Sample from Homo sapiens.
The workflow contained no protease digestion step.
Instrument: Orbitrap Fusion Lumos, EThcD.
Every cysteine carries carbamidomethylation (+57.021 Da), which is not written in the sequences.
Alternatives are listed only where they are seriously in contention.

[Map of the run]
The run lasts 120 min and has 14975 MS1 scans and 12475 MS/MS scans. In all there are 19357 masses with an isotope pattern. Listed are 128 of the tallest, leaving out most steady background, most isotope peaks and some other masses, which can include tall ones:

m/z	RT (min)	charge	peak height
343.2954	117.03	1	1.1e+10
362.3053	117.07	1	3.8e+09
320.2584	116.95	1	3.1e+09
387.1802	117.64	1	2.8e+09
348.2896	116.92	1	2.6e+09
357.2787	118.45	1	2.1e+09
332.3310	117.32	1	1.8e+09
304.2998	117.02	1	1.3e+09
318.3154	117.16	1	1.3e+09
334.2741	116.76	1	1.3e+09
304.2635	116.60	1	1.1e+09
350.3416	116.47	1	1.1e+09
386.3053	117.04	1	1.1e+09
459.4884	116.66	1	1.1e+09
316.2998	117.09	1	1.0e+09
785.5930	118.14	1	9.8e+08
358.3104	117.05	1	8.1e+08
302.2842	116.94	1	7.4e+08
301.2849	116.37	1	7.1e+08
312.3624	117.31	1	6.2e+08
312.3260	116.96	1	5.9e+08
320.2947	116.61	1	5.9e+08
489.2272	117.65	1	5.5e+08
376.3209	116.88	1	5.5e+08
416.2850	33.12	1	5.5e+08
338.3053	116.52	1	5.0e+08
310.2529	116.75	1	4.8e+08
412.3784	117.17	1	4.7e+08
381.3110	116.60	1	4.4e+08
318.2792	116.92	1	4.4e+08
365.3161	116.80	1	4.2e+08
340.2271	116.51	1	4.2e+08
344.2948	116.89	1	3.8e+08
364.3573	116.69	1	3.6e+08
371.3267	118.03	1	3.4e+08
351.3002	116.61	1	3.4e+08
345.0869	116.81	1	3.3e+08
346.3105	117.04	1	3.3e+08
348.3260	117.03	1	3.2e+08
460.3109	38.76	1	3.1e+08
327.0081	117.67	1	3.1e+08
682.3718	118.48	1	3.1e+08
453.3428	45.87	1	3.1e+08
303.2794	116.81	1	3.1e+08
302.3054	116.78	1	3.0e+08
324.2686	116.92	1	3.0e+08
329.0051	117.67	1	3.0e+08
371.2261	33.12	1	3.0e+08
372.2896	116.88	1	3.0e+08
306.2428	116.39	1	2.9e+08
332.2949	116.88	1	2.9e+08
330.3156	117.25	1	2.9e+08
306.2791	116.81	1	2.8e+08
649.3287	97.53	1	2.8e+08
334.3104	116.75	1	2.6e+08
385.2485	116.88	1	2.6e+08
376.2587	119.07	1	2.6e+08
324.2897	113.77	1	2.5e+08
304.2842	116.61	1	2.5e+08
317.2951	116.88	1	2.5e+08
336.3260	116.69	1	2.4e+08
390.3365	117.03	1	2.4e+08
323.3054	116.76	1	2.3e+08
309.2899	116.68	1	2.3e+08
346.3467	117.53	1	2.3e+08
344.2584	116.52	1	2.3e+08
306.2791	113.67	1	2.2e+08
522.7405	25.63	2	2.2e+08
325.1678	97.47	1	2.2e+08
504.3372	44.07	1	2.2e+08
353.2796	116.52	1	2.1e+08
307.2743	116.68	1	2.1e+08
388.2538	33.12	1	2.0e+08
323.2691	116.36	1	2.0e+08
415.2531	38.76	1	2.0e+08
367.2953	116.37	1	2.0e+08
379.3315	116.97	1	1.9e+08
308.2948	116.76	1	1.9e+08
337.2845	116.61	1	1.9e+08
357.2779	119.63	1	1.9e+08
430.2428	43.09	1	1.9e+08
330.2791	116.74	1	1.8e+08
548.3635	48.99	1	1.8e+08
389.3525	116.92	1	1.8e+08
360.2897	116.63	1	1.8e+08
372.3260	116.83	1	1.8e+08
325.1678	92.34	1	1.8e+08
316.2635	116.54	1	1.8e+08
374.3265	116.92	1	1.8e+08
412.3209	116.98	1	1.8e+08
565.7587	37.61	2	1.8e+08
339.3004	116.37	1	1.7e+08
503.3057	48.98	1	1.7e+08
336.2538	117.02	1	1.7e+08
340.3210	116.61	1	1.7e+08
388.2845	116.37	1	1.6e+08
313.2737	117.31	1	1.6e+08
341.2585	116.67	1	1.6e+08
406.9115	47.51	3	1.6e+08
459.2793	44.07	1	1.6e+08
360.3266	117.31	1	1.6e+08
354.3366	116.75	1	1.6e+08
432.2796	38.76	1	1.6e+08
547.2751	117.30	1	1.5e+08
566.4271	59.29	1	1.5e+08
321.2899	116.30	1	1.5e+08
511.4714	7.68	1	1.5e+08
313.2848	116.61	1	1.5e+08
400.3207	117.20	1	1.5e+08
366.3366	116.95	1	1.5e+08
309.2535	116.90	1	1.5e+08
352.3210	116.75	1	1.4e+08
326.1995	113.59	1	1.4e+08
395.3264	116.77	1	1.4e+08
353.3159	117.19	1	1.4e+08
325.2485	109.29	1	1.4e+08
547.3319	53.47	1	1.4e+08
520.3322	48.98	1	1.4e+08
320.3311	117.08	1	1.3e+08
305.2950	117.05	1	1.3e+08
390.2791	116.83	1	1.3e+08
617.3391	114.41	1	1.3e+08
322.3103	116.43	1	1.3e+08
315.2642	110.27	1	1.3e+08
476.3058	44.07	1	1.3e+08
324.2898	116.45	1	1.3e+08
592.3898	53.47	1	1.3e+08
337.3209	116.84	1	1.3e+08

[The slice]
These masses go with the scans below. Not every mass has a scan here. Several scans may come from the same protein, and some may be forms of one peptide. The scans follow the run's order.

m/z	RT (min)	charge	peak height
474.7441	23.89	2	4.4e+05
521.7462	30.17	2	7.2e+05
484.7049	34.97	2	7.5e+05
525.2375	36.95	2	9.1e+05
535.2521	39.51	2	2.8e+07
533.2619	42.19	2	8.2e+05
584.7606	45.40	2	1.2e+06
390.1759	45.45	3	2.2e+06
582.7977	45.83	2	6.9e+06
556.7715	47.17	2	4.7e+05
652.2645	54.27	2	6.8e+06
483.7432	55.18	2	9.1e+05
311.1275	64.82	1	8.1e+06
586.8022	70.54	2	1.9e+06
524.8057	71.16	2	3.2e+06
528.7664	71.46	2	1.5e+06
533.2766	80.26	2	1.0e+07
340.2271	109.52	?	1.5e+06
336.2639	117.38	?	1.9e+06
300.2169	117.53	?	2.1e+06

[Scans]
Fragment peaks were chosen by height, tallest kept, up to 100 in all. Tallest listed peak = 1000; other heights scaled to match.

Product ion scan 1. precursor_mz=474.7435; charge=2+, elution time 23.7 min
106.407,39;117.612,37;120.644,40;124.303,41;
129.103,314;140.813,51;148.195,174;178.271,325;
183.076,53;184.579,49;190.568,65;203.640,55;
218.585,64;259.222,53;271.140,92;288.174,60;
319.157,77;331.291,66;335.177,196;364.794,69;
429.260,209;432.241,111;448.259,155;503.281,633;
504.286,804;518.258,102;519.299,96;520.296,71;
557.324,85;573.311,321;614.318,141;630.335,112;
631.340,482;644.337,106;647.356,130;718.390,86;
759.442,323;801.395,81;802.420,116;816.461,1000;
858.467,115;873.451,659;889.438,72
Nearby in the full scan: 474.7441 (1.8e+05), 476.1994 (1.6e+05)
Peptide matches:
1. ETAQAIKGM - near certain
Protein: Large ribosomal subunit protein uL22 (RPL17, P18621)
Marked peaks:
mz,ion
816.461,c8
504.286,z5+H
503.281,z5
631.340,c6
759.442,c7
335.177,y3
448.259,y4
614.318,b6
647.356,y6
802.420,y8-NH3
630.335,y6-NH3
432.241,z4
518.258,c5
519.299,y5
271.140,int AQA
718.390,y7
319.157,c3

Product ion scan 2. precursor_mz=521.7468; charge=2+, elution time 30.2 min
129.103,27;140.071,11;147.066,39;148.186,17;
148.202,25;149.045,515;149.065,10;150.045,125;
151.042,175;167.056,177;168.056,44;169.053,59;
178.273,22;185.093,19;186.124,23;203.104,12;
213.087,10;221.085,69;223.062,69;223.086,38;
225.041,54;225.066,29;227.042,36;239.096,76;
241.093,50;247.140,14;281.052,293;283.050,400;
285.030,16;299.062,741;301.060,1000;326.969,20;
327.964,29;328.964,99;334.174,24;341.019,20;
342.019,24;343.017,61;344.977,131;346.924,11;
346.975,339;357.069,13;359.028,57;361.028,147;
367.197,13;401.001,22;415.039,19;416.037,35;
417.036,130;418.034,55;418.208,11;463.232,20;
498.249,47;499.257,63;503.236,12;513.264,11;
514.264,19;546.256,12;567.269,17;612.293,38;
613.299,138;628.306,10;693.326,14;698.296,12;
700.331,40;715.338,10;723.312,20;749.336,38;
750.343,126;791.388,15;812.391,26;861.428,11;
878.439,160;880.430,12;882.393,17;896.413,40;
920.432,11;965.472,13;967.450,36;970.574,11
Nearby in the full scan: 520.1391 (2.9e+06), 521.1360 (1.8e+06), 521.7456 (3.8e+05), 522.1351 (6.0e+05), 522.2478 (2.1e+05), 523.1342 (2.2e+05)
Peptide matches:
1. ETPSNFGKY - very likely
Protein: Exportin-5 (XPO5, Q9HAV4)
Marked peaks:
mz,ion
878.439,c8
613.299,z5+H
750.343,c7
499.257,z4+H
498.249,z4
700.331,z6+H
896.413,y8-NH3
612.293,z5
749.336,c7-H
812.391,y7
514.264,y4
693.326,c6
367.197,y3
546.256,c5
203.104,a2
715.338,y6
628.306,y5
213.087,b2-H2O

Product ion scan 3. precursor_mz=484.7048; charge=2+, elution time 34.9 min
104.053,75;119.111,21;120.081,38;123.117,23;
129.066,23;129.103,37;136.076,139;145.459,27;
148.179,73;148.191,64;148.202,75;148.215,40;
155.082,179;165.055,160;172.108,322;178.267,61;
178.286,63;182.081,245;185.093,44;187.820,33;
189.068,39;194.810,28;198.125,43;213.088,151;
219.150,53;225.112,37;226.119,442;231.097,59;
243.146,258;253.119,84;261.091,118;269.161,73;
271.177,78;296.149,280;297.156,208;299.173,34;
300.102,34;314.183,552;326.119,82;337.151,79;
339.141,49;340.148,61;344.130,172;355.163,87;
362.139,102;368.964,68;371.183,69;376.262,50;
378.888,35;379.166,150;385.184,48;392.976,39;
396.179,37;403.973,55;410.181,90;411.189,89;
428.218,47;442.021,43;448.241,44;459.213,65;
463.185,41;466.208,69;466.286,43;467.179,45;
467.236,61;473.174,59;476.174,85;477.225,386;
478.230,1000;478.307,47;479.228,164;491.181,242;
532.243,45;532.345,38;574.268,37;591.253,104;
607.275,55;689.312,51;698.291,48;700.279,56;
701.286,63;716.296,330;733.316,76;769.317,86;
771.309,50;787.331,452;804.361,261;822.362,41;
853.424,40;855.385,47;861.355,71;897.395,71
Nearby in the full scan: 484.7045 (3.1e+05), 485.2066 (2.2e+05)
Peptide matches:
1. ETMEPGAAY - near certain
Protein: Interleukin-20 receptor subunit beta (IL20RB, Q6UXL0)
Marked peaks:
mz,ion
478.230,y5
787.331,b8
226.119,int PGA
716.296,b7
804.361,c8
182.081,y1
491.181,b4
297.156,int PGAA
344.130,b3-H2O
213.088,b2-H2O
379.166,c3
136.076,imm. Y
591.253,z6
362.139,b3
355.163,int EPGA
769.317,b8-H2O
253.119,y2
733.316,c7
104.053,imm. M
231.097,b2
473.174,b4-H2O
607.275,y6
698.291,b7-H2O
463.185,a4

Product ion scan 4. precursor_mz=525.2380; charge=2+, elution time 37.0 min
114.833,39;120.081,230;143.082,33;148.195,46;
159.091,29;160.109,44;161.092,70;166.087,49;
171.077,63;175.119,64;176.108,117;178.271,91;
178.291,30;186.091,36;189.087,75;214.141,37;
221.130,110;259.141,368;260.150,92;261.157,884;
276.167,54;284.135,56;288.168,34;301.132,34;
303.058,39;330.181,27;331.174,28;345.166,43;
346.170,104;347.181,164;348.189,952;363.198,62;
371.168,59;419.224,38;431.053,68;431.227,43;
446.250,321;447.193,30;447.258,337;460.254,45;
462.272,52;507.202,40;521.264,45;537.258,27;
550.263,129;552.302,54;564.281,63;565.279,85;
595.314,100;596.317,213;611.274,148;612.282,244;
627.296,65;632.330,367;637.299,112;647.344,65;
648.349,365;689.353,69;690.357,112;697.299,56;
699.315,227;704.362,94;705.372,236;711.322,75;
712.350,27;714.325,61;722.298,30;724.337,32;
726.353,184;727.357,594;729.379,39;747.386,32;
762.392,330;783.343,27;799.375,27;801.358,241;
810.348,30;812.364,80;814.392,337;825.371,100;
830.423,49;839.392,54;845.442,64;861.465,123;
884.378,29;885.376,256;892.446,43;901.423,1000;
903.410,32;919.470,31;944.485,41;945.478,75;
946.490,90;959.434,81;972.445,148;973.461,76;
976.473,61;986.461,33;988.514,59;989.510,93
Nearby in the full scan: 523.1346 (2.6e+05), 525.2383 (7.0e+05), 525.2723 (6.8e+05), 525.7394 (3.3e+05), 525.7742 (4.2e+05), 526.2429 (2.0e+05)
Peptide matches:
1. FTSSRMSSF - near certain
Protein: Transcriptional repressor CTCFL (CTCFL, Q8NI51)
Marked peaks:
mz,ion
901.423,c8
727.357,c6
814.392,c7
885.376,y8-NH3
612.282,z5+H
801.358,y7
120.081,imm. F
699.315,z6+H
596.317,c5
726.353,c6-H
611.274,z5
221.130,a2
627.296,y5
714.325,y6
697.299,y6-NH3
166.087,y1
331.174,int SSR
783.343,y7-H2O
Likely interfering peptide: STVGGWVSTR (2+, m/z 525.27): y1 175.119, b2 189.087, y2 276.167, y3 363.198, y4 462.272, y5 648.349, y6 705.372, y7 762.392, y8 861.465

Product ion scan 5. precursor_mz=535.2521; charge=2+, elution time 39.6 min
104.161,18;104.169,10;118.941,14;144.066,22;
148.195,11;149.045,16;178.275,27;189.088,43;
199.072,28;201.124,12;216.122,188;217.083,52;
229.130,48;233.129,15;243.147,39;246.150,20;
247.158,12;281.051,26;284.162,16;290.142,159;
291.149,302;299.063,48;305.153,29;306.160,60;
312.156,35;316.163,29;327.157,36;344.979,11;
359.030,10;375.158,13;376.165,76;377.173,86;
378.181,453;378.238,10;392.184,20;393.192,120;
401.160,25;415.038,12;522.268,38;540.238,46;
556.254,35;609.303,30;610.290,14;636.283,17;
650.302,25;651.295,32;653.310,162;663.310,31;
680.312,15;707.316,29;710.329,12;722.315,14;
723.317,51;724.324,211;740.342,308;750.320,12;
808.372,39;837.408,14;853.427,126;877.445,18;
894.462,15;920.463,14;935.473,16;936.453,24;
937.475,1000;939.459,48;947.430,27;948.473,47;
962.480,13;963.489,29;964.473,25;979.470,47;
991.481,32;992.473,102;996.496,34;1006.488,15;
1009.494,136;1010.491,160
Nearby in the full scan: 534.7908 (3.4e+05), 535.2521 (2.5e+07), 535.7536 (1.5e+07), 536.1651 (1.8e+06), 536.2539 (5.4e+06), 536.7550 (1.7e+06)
Peptide matches:
1. DTISPYSRM - near certain
Protein: Sphingolipid delta(4)-desaturase DES1 (DEGS1, O15121)
Marked peaks:
mz,ion
937.475,c8
378.181,z3+H
740.342,y6
291.149,z2+H
724.324,z6
653.310,y5
290.142,z2
853.427,y7
393.192,y3
377.173,z3
376.165,y3-NH3
306.160,y2
217.083,b2
723.317,y6-NH3
939.459,z8+H
540.238,z4
189.088,a2
327.157,y5^2
312.156,b3-H2O
556.254,y4
199.072,b2-H2O
636.283,y5-NH3
837.408,z7
201.124,int IS

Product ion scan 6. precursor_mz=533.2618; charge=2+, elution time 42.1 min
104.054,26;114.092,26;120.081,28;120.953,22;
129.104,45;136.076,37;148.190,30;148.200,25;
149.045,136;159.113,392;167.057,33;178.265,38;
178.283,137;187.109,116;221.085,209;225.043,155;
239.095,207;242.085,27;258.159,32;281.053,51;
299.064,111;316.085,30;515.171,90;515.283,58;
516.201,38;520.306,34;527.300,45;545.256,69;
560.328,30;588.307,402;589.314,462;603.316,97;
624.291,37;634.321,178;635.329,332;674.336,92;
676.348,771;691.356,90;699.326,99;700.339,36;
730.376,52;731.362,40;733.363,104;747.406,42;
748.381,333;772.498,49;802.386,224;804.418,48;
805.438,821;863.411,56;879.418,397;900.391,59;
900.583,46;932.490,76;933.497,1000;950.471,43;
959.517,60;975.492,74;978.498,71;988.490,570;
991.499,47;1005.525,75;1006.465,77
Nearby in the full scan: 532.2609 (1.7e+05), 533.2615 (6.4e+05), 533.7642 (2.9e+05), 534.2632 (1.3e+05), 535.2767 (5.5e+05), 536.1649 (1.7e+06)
Peptide matches:
1. SVMGSRLGQM - near certain
Protein: Perilipin-3 (PLIN3, O60664)
Marked peaks:
mz,ion
933.497,c9
805.438,c8
676.348,z6+H
589.314,z5+H
588.307,z5
879.418,y8
159.113,a2
748.381,y7
635.329,c6
634.321,c6-H
187.109,b2
674.336,y6-NH3
691.356,y6
932.490,c9-H
978.498,y9
863.411,z8
730.376,y7-H2O
747.406,c7-H
731.362,y7-NH3
104.054,imm. M

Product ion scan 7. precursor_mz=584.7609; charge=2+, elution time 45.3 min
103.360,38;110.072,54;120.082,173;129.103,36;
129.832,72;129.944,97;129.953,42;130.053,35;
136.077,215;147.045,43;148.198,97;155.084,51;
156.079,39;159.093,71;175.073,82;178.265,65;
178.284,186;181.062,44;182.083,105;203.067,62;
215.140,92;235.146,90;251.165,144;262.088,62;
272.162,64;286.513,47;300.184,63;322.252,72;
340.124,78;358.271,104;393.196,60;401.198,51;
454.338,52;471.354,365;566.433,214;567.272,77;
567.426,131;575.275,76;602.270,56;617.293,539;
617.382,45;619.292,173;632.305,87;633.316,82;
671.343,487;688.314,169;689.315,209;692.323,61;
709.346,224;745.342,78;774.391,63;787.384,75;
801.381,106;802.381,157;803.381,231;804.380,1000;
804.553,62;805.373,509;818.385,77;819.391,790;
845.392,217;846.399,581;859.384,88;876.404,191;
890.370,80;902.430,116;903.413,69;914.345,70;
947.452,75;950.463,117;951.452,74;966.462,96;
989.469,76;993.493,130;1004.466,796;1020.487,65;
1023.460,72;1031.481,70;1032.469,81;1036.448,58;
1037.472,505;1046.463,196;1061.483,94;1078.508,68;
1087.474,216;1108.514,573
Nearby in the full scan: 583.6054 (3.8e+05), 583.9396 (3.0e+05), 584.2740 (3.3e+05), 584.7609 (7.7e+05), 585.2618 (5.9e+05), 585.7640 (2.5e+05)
Peptide matches:
1. DSFWRHTGY - near certain
Protein: Phospholipase B-like 1 (PLBD1, Q6P4A8)
Marked peaks:
mz,ion
804.380,z6+H
1004.466,c8
819.391,y6
846.399,c6
617.293,z5
1037.472,z8
803.381,z6
709.346,c5
845.392,c6-H
136.077,imm. Y
120.082,imm. F
801.381,y6-H2O
182.083,y1
966.462,y7
633.316,y5
175.073,a2
947.452,c7
951.452,z7+H
159.093,imm. W
203.067,b2
692.323,b5
1036.448,y8-NH3
110.072,imm. H
401.198,y6-H2O^2

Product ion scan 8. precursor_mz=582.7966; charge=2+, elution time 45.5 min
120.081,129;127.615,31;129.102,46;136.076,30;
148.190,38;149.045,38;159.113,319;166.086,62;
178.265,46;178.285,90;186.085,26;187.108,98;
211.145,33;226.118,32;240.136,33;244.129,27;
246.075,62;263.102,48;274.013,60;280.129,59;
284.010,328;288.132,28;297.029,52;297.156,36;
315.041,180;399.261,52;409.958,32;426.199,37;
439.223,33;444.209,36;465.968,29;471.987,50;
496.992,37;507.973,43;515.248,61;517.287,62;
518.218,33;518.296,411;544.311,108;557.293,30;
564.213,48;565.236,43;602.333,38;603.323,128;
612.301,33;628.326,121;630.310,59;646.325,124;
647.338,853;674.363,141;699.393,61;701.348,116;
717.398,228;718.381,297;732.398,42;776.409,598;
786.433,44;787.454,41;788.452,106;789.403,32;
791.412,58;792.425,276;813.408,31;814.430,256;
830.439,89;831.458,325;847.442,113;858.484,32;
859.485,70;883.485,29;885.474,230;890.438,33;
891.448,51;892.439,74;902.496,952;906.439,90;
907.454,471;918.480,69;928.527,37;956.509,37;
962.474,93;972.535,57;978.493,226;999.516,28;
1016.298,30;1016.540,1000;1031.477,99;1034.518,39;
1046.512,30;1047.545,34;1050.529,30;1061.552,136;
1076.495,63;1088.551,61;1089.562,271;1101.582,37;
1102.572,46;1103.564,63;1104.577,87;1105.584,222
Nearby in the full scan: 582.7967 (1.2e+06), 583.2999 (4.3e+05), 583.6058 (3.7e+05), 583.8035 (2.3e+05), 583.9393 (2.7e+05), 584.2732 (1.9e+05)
Peptide matches:
1. SVADKEAIANF - near certain
Protein: BMP-2-inducible protein kinase (BMP2K, Q9NSY1)
Marked peaks:
mz,ion
1016.540,c10
902.496,c9
647.338,c6
776.409,z7
907.454,y8
518.296,c5
831.458,c8
159.113,a2
718.381,c7
792.425,y7
814.430,b8
885.474,b9
978.493,y9
1061.552,z10
120.081,imm. F
646.325,y6-H2O
701.348,b7
187.108,b2
962.474,z9
892.439,z8+H
517.287,c5-H
166.086,y1
280.129,y2
630.310,b6
263.102,y2-NH3
786.433,a8
444.209,int ADKE
890.438,y8-NH3
612.301,b6-H2O
240.136,b3-H2O
999.516,b10
244.129,int DK

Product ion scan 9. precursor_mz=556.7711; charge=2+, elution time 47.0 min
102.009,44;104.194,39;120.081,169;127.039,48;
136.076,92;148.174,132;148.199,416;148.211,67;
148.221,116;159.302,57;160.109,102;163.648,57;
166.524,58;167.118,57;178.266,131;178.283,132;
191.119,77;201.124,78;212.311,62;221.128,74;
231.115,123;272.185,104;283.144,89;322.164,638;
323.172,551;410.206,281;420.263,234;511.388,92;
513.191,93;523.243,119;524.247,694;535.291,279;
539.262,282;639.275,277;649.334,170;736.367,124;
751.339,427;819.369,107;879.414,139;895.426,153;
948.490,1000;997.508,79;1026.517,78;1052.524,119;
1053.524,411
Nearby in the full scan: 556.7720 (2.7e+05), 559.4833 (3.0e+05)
Peptide matches:
1. FTIPDNSRY - near certain
Protein: BMP-2-inducible protein kinase (BMP2K, Q9NSY1) (or a close relative)
Marked peaks:
mz,ion
948.490,c8
524.247,z4+H
322.164,z2
323.172,z2+H
751.339,y6
539.262,y4
410.206,z3+H
639.275,z5+H
120.081,imm. F
231.115,b2-H2O
523.243,z4
136.076,imm. Y
221.128,a2

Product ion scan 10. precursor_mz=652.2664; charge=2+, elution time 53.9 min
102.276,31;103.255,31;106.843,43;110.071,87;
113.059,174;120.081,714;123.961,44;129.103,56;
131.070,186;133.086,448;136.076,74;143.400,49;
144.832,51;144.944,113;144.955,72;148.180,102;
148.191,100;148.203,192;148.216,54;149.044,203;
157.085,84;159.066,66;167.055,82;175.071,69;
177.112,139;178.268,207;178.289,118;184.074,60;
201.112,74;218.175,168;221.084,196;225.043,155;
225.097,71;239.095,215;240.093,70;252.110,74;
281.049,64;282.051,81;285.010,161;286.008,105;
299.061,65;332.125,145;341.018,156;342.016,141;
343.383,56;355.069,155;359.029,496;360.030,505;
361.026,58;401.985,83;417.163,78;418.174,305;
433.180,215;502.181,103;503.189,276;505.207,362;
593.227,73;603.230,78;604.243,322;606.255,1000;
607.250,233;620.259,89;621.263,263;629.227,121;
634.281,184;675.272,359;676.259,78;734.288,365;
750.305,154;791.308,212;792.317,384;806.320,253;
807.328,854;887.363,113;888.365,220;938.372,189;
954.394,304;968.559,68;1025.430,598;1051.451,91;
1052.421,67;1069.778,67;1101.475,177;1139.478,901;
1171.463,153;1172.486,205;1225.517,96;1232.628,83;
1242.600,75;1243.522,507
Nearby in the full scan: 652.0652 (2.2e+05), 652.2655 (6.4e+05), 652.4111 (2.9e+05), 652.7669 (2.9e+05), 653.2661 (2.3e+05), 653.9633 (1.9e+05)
Peptide matches:
1. DSFFGETSHNY - near certain
Protein: Matrin-3 (MATR3, P43243)
Marked peaks:
mz,ion
606.255,z5+H
1139.478,c10
807.328,y7
120.081,imm. F
1025.430,c9
792.317,z7+H
734.288,z6
505.207,z4+H
604.243,y5-NH3
418.174,z3+H
954.394,y8
503.189,y4-NH3
621.263,y5
888.365,c8
433.180,y3
791.308,z7
1172.486,z10
938.372,z8
1101.475,y9
750.305,y6
1171.463,y10-NH3
332.125,b3-H2O
887.363,c8-H
110.071,imm. H
417.163,z3
136.076,imm. Y
175.071,a2

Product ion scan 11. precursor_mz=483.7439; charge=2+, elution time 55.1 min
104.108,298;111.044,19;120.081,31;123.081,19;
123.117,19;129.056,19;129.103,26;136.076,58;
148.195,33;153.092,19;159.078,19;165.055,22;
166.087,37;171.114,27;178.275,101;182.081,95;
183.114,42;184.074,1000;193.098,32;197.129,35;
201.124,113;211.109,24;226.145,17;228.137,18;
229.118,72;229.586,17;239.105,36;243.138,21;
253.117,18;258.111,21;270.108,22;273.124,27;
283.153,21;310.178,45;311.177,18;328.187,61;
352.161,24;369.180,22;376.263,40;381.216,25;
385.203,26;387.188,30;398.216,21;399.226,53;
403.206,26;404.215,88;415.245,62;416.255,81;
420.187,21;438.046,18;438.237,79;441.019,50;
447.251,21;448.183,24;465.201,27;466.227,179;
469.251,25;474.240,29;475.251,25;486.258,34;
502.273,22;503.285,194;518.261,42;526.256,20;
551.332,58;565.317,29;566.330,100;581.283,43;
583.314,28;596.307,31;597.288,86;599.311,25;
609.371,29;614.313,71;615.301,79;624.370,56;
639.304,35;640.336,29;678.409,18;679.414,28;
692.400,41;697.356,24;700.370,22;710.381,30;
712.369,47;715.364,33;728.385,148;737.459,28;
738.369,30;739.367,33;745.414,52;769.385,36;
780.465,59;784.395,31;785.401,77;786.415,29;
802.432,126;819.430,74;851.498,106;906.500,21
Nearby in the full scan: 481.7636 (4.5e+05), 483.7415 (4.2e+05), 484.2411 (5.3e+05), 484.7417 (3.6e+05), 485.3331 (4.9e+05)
Peptide matches:
1. EVVASELGY - near certain
Protein: Uroporphyrinogen decarboxylase (UROD, P06132)
Marked peaks:
mz,ion
503.285,c5
728.385,b7
802.432,c8
201.124,a2
182.081,y1
597.288,b6-H2O
416.255,c4
615.301,b6
785.401,b8
819.430,y8-H2O
229.118,b2
415.245,c4-H
328.187,b3
136.076,imm. Y
399.226,b4
745.414,c7
310.178,b3-H2O
239.105,y2
639.304,y6
486.258,b5
710.381,b7-H2O
738.369,y7
381.216,b4-H2O
211.109,b2-H2O
502.273,c5-H
Likely interfering peptide: EVASNITSF (2+, m/z 484.24): y1 166.087, y2 253.117, b4 387.188, b6 614.313, b7 715.364, y7 739.367

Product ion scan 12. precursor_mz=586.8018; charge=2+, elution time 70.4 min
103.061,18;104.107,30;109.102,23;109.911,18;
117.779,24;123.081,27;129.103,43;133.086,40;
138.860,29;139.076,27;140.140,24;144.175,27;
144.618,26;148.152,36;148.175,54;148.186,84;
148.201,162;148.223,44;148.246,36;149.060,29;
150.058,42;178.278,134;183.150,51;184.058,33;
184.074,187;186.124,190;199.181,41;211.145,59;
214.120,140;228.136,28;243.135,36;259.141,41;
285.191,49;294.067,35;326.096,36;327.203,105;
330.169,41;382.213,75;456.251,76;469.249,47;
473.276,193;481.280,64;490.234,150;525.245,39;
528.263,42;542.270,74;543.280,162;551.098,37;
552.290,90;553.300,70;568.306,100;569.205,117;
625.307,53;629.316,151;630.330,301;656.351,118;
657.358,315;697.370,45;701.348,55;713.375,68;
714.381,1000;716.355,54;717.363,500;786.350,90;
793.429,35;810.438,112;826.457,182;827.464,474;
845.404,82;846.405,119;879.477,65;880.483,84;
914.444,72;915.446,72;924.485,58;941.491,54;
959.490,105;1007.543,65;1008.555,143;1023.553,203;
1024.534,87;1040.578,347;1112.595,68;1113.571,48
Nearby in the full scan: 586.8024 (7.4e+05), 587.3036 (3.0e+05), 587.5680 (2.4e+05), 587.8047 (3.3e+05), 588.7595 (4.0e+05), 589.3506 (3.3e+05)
Peptide matches:
1. NVIESPGLNVM - near certain
Protein: Band 4.1-like protein 5 (EPB41L5, Q9HCM4)
Marked peaks:
mz,ion
714.381,c7
717.363,y7
827.464,c8
1040.578,c10
657.358,c6
630.330,y6
1023.553,b10
473.276,c4
186.124,a2
826.457,c8-H
543.280,b5
214.120,b2
846.405,y8
656.351,c6-H
810.438,b8
959.490,y9
327.203,b3
456.251,b4
382.213,int PGLN
713.375,c7-H
481.280,int PGLNV
924.485,b9
701.348,z7
150.058,y1
330.169,int IES
243.135,int IE
228.136,int LN

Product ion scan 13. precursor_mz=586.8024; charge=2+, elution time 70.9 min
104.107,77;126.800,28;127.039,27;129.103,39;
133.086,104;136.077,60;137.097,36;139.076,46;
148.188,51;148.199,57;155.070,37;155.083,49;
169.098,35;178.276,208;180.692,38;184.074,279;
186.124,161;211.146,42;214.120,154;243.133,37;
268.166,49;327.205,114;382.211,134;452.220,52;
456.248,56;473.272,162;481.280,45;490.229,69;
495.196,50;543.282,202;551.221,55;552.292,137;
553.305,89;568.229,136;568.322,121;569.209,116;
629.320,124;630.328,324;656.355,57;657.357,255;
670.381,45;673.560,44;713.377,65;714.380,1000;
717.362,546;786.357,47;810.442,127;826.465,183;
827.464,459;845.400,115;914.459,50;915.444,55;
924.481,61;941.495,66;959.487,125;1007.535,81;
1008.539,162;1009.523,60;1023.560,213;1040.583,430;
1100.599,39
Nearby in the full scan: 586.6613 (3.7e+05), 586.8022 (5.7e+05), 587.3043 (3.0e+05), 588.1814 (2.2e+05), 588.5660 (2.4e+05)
The same precursor as scan 12 and at about the same time. The peaks in common include scan 12's c4, c6, c7, c8, c10, y6, y7 and y9.
Peptide matches:
1. NVIESPGLNVM - near certain
Protein: Band 4.1-like protein 5 (EPB41L5, Q9HCM4)
Marked peaks:
mz,ion
714.380,c7
717.362,y7
827.464,c8
1040.583,c10
630.328,y6
657.357,c6
1023.560,b10
543.282,b5
473.272,c4
186.124,a2
214.120,b2
382.211,int PGLN
810.442,b8
959.487,y9
327.205,b3
941.495,c9
713.377,c7-H
924.481,b9
656.355,c6-H
456.248,b4
268.166,int PGL
155.083,int PG
481.280,int PGLNV
243.133,int IE

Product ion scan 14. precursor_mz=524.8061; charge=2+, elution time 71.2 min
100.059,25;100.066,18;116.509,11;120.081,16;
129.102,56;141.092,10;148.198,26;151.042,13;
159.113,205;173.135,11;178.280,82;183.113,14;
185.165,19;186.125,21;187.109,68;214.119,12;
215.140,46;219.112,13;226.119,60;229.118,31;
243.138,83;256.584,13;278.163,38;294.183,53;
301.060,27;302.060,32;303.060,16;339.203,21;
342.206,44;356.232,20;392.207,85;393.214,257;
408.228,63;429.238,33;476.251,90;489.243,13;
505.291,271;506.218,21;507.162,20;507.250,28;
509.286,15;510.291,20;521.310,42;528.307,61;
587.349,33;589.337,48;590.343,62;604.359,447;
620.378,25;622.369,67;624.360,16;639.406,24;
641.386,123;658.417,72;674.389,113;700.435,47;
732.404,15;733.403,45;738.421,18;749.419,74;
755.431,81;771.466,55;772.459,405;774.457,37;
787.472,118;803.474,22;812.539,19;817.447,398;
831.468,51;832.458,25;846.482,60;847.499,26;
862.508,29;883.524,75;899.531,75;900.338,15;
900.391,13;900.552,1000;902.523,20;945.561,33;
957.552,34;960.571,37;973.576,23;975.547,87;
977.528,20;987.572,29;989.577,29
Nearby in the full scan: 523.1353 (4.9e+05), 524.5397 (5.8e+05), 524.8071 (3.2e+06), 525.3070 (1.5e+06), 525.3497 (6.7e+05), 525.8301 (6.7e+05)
Peptide matches:
1. SVIEVINKF - near certain
Protein: Inactive phospholipase C-like protein 1 (PLCL1, Q15111)
Marked peaks:
mz,ion
900.552,c8
604.359,z5
772.459,c7
505.291,z4
393.214,z3+H
159.113,a2
641.386,b6
392.207,z3
755.431,b7
883.524,b8
749.419,y6
658.417,c6
187.109,b2
408.228,y3
528.307,b5
846.482,z7
294.183,y2
733.403,z6
342.206,int VIE
521.310,y4
278.163,z2
429.238,b4
945.561,z8
229.118,int EV
862.508,y7
847.499,z7+H
620.378,y5
510.291,b5-H2O
356.232,int INK
120.081,imm. F
732.404,y6-NH3

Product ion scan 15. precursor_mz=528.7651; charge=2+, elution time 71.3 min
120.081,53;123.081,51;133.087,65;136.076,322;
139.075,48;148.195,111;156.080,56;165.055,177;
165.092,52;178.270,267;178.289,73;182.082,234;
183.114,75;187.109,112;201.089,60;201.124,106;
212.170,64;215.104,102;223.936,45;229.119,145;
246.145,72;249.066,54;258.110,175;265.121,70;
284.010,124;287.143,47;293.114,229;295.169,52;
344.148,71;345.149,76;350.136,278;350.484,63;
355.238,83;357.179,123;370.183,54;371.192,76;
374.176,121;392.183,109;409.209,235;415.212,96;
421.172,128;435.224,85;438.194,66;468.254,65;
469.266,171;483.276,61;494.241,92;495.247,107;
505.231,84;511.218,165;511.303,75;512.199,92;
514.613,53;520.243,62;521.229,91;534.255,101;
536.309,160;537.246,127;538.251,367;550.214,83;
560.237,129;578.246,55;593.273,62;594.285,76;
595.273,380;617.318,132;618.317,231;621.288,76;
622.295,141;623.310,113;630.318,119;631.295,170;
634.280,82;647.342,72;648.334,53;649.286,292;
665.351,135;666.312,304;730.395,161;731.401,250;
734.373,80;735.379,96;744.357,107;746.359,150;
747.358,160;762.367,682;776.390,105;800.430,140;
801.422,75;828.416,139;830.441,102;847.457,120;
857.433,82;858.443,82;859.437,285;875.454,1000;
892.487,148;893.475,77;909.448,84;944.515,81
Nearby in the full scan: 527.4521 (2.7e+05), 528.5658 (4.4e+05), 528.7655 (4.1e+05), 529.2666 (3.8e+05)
Peptide matches:
1. EVYEGALLY - near certain
Protein: Kelch-like protein 22 (KLHL22, Q53GT1)
Marked peaks:
mz,ion
875.454,b8
762.367,b7
595.273,c5
538.251,c4
136.076,imm. Y
666.312,c6
649.286,b6
350.136,int YEG
409.209,c3
182.082,y1
293.114,int YE
258.110,int EGA
536.309,y5
892.487,c8
229.119,b2
828.416,y7
665.351,y6
560.237,b5-H2O
421.172,int YEGA
537.246,c4-H
374.176,b3-H2O
847.457,a8
392.183,b3
744.357,b7-H2O
201.124,a2
521.229,b4
355.238,int GALL
734.373,a7
621.288,a6
371.192,int EGAL
246.145,c2
647.342,y6-H2O
265.121,int YE-CO
578.246,b5
295.169,y2

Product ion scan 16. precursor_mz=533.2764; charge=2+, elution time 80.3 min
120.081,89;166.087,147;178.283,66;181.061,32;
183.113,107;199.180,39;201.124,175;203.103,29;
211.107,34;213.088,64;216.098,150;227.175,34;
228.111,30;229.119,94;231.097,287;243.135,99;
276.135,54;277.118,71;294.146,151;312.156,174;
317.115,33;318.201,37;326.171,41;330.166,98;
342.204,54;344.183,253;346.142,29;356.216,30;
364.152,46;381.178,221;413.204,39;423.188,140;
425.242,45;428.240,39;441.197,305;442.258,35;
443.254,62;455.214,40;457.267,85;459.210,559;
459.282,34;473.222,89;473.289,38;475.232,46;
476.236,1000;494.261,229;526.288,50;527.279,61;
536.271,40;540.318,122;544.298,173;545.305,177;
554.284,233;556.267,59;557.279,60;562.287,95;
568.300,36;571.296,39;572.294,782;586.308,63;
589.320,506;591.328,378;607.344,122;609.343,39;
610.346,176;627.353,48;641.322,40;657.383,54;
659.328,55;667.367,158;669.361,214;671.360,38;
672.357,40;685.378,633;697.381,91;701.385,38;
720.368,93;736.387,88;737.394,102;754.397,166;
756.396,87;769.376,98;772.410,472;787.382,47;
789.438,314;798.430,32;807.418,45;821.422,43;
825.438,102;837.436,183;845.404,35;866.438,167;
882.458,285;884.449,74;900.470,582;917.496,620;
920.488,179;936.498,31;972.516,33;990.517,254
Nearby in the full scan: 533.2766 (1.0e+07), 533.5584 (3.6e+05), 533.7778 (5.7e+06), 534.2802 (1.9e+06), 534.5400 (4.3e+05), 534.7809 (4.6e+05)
Peptide matches:
1. EVTEIISQF - near certain
Protein: A-kinase anchor protein 9 (AKAP9, Q99996)
Marked peaks:
mz,ion
476.236,c4
572.294,b5
685.378,b6
917.496,c8
900.470,b8
459.210,b4
589.320,c5
772.410,b7
591.328,z5
789.438,c7
441.197,b4-H2O
231.097,int TE
882.458,b8-H2O
344.183,int TEI
554.284,b5-H2O
494.261,y4
381.178,y3
837.436,y7
920.488,z8
201.124,a2
312.156,b3-H2O
544.298,a5
754.397,b7-H2O
667.367,b6-H2O
294.146,y2
216.098,int SQ
166.087,y1
607.344,y5
243.135,int EI
330.166,b3
229.119,b2
720.368,z6
120.081,imm. F
736.387,y6
457.267,int TEII
277.118,y2-NH3
213.088,int TE-H2O
443.254,int VTEI
657.383,a6
276.135,y2-H2O
475.232,c4-H
364.152,y3-NH3
821.422,z7
326.171,int TEI-H2O
199.180,int II-CO
211.107,b2-H2O
227.175,int II
936.498,y8
356.216,int EII
203.103,int TE-CO

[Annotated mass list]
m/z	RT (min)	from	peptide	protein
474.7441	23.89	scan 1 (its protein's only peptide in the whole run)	ETAQAIKGM	RPL17 (rests on one peptide)
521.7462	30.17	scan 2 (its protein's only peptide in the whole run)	ETPSNFGKY	XPO5 (rests on one peptide)
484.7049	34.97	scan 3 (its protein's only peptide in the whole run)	ETMEPGAAY	IL20RB (rests on one peptide)
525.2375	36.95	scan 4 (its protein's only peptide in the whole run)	FTSSRMSSF	CTCFL (rests on one peptide)
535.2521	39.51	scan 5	DTISPYSRM	DEGS1
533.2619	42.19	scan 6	SVMGSRLGQM	PLIN3
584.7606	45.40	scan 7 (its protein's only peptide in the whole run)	DSFWRHTGY	PLBD1 (rests on one peptide)
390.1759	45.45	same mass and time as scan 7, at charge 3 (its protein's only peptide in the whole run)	DSFWRHTGY	PLBD1 (rests on one peptide)
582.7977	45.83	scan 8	SVADKEAIANF	BMP2K
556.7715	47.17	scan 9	FTIPDNSRY	BMP2K (or a close relative)
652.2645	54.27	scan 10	DSFFGETSHNY	MATR3
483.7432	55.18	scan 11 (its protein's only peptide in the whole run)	EVVASELGY	UROD (rests on one peptide)
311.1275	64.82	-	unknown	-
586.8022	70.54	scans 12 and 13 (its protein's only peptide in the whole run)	NVIESPGLNVM	EPB41L5 (rests on one peptide)
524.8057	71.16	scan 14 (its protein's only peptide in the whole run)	SVIEVINKF	PLCL1 (rests on one peptide)
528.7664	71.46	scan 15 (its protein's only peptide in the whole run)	EVYEGALLY	KLHL22 (rests on one peptide)
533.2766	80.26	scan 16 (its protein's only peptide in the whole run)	EVTEIISQF	AKAP9 (rests on one peptide)
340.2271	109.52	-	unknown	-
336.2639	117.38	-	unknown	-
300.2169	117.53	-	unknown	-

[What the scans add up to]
- Scans 8 and 9: 2 peptides of BMP-2-inducible protein kinase (BMP2K, Q9NSY1). These scans cover residues 278-286 and 599-609 of its 1161 residues. 1 of the peptides could also come from a close relative.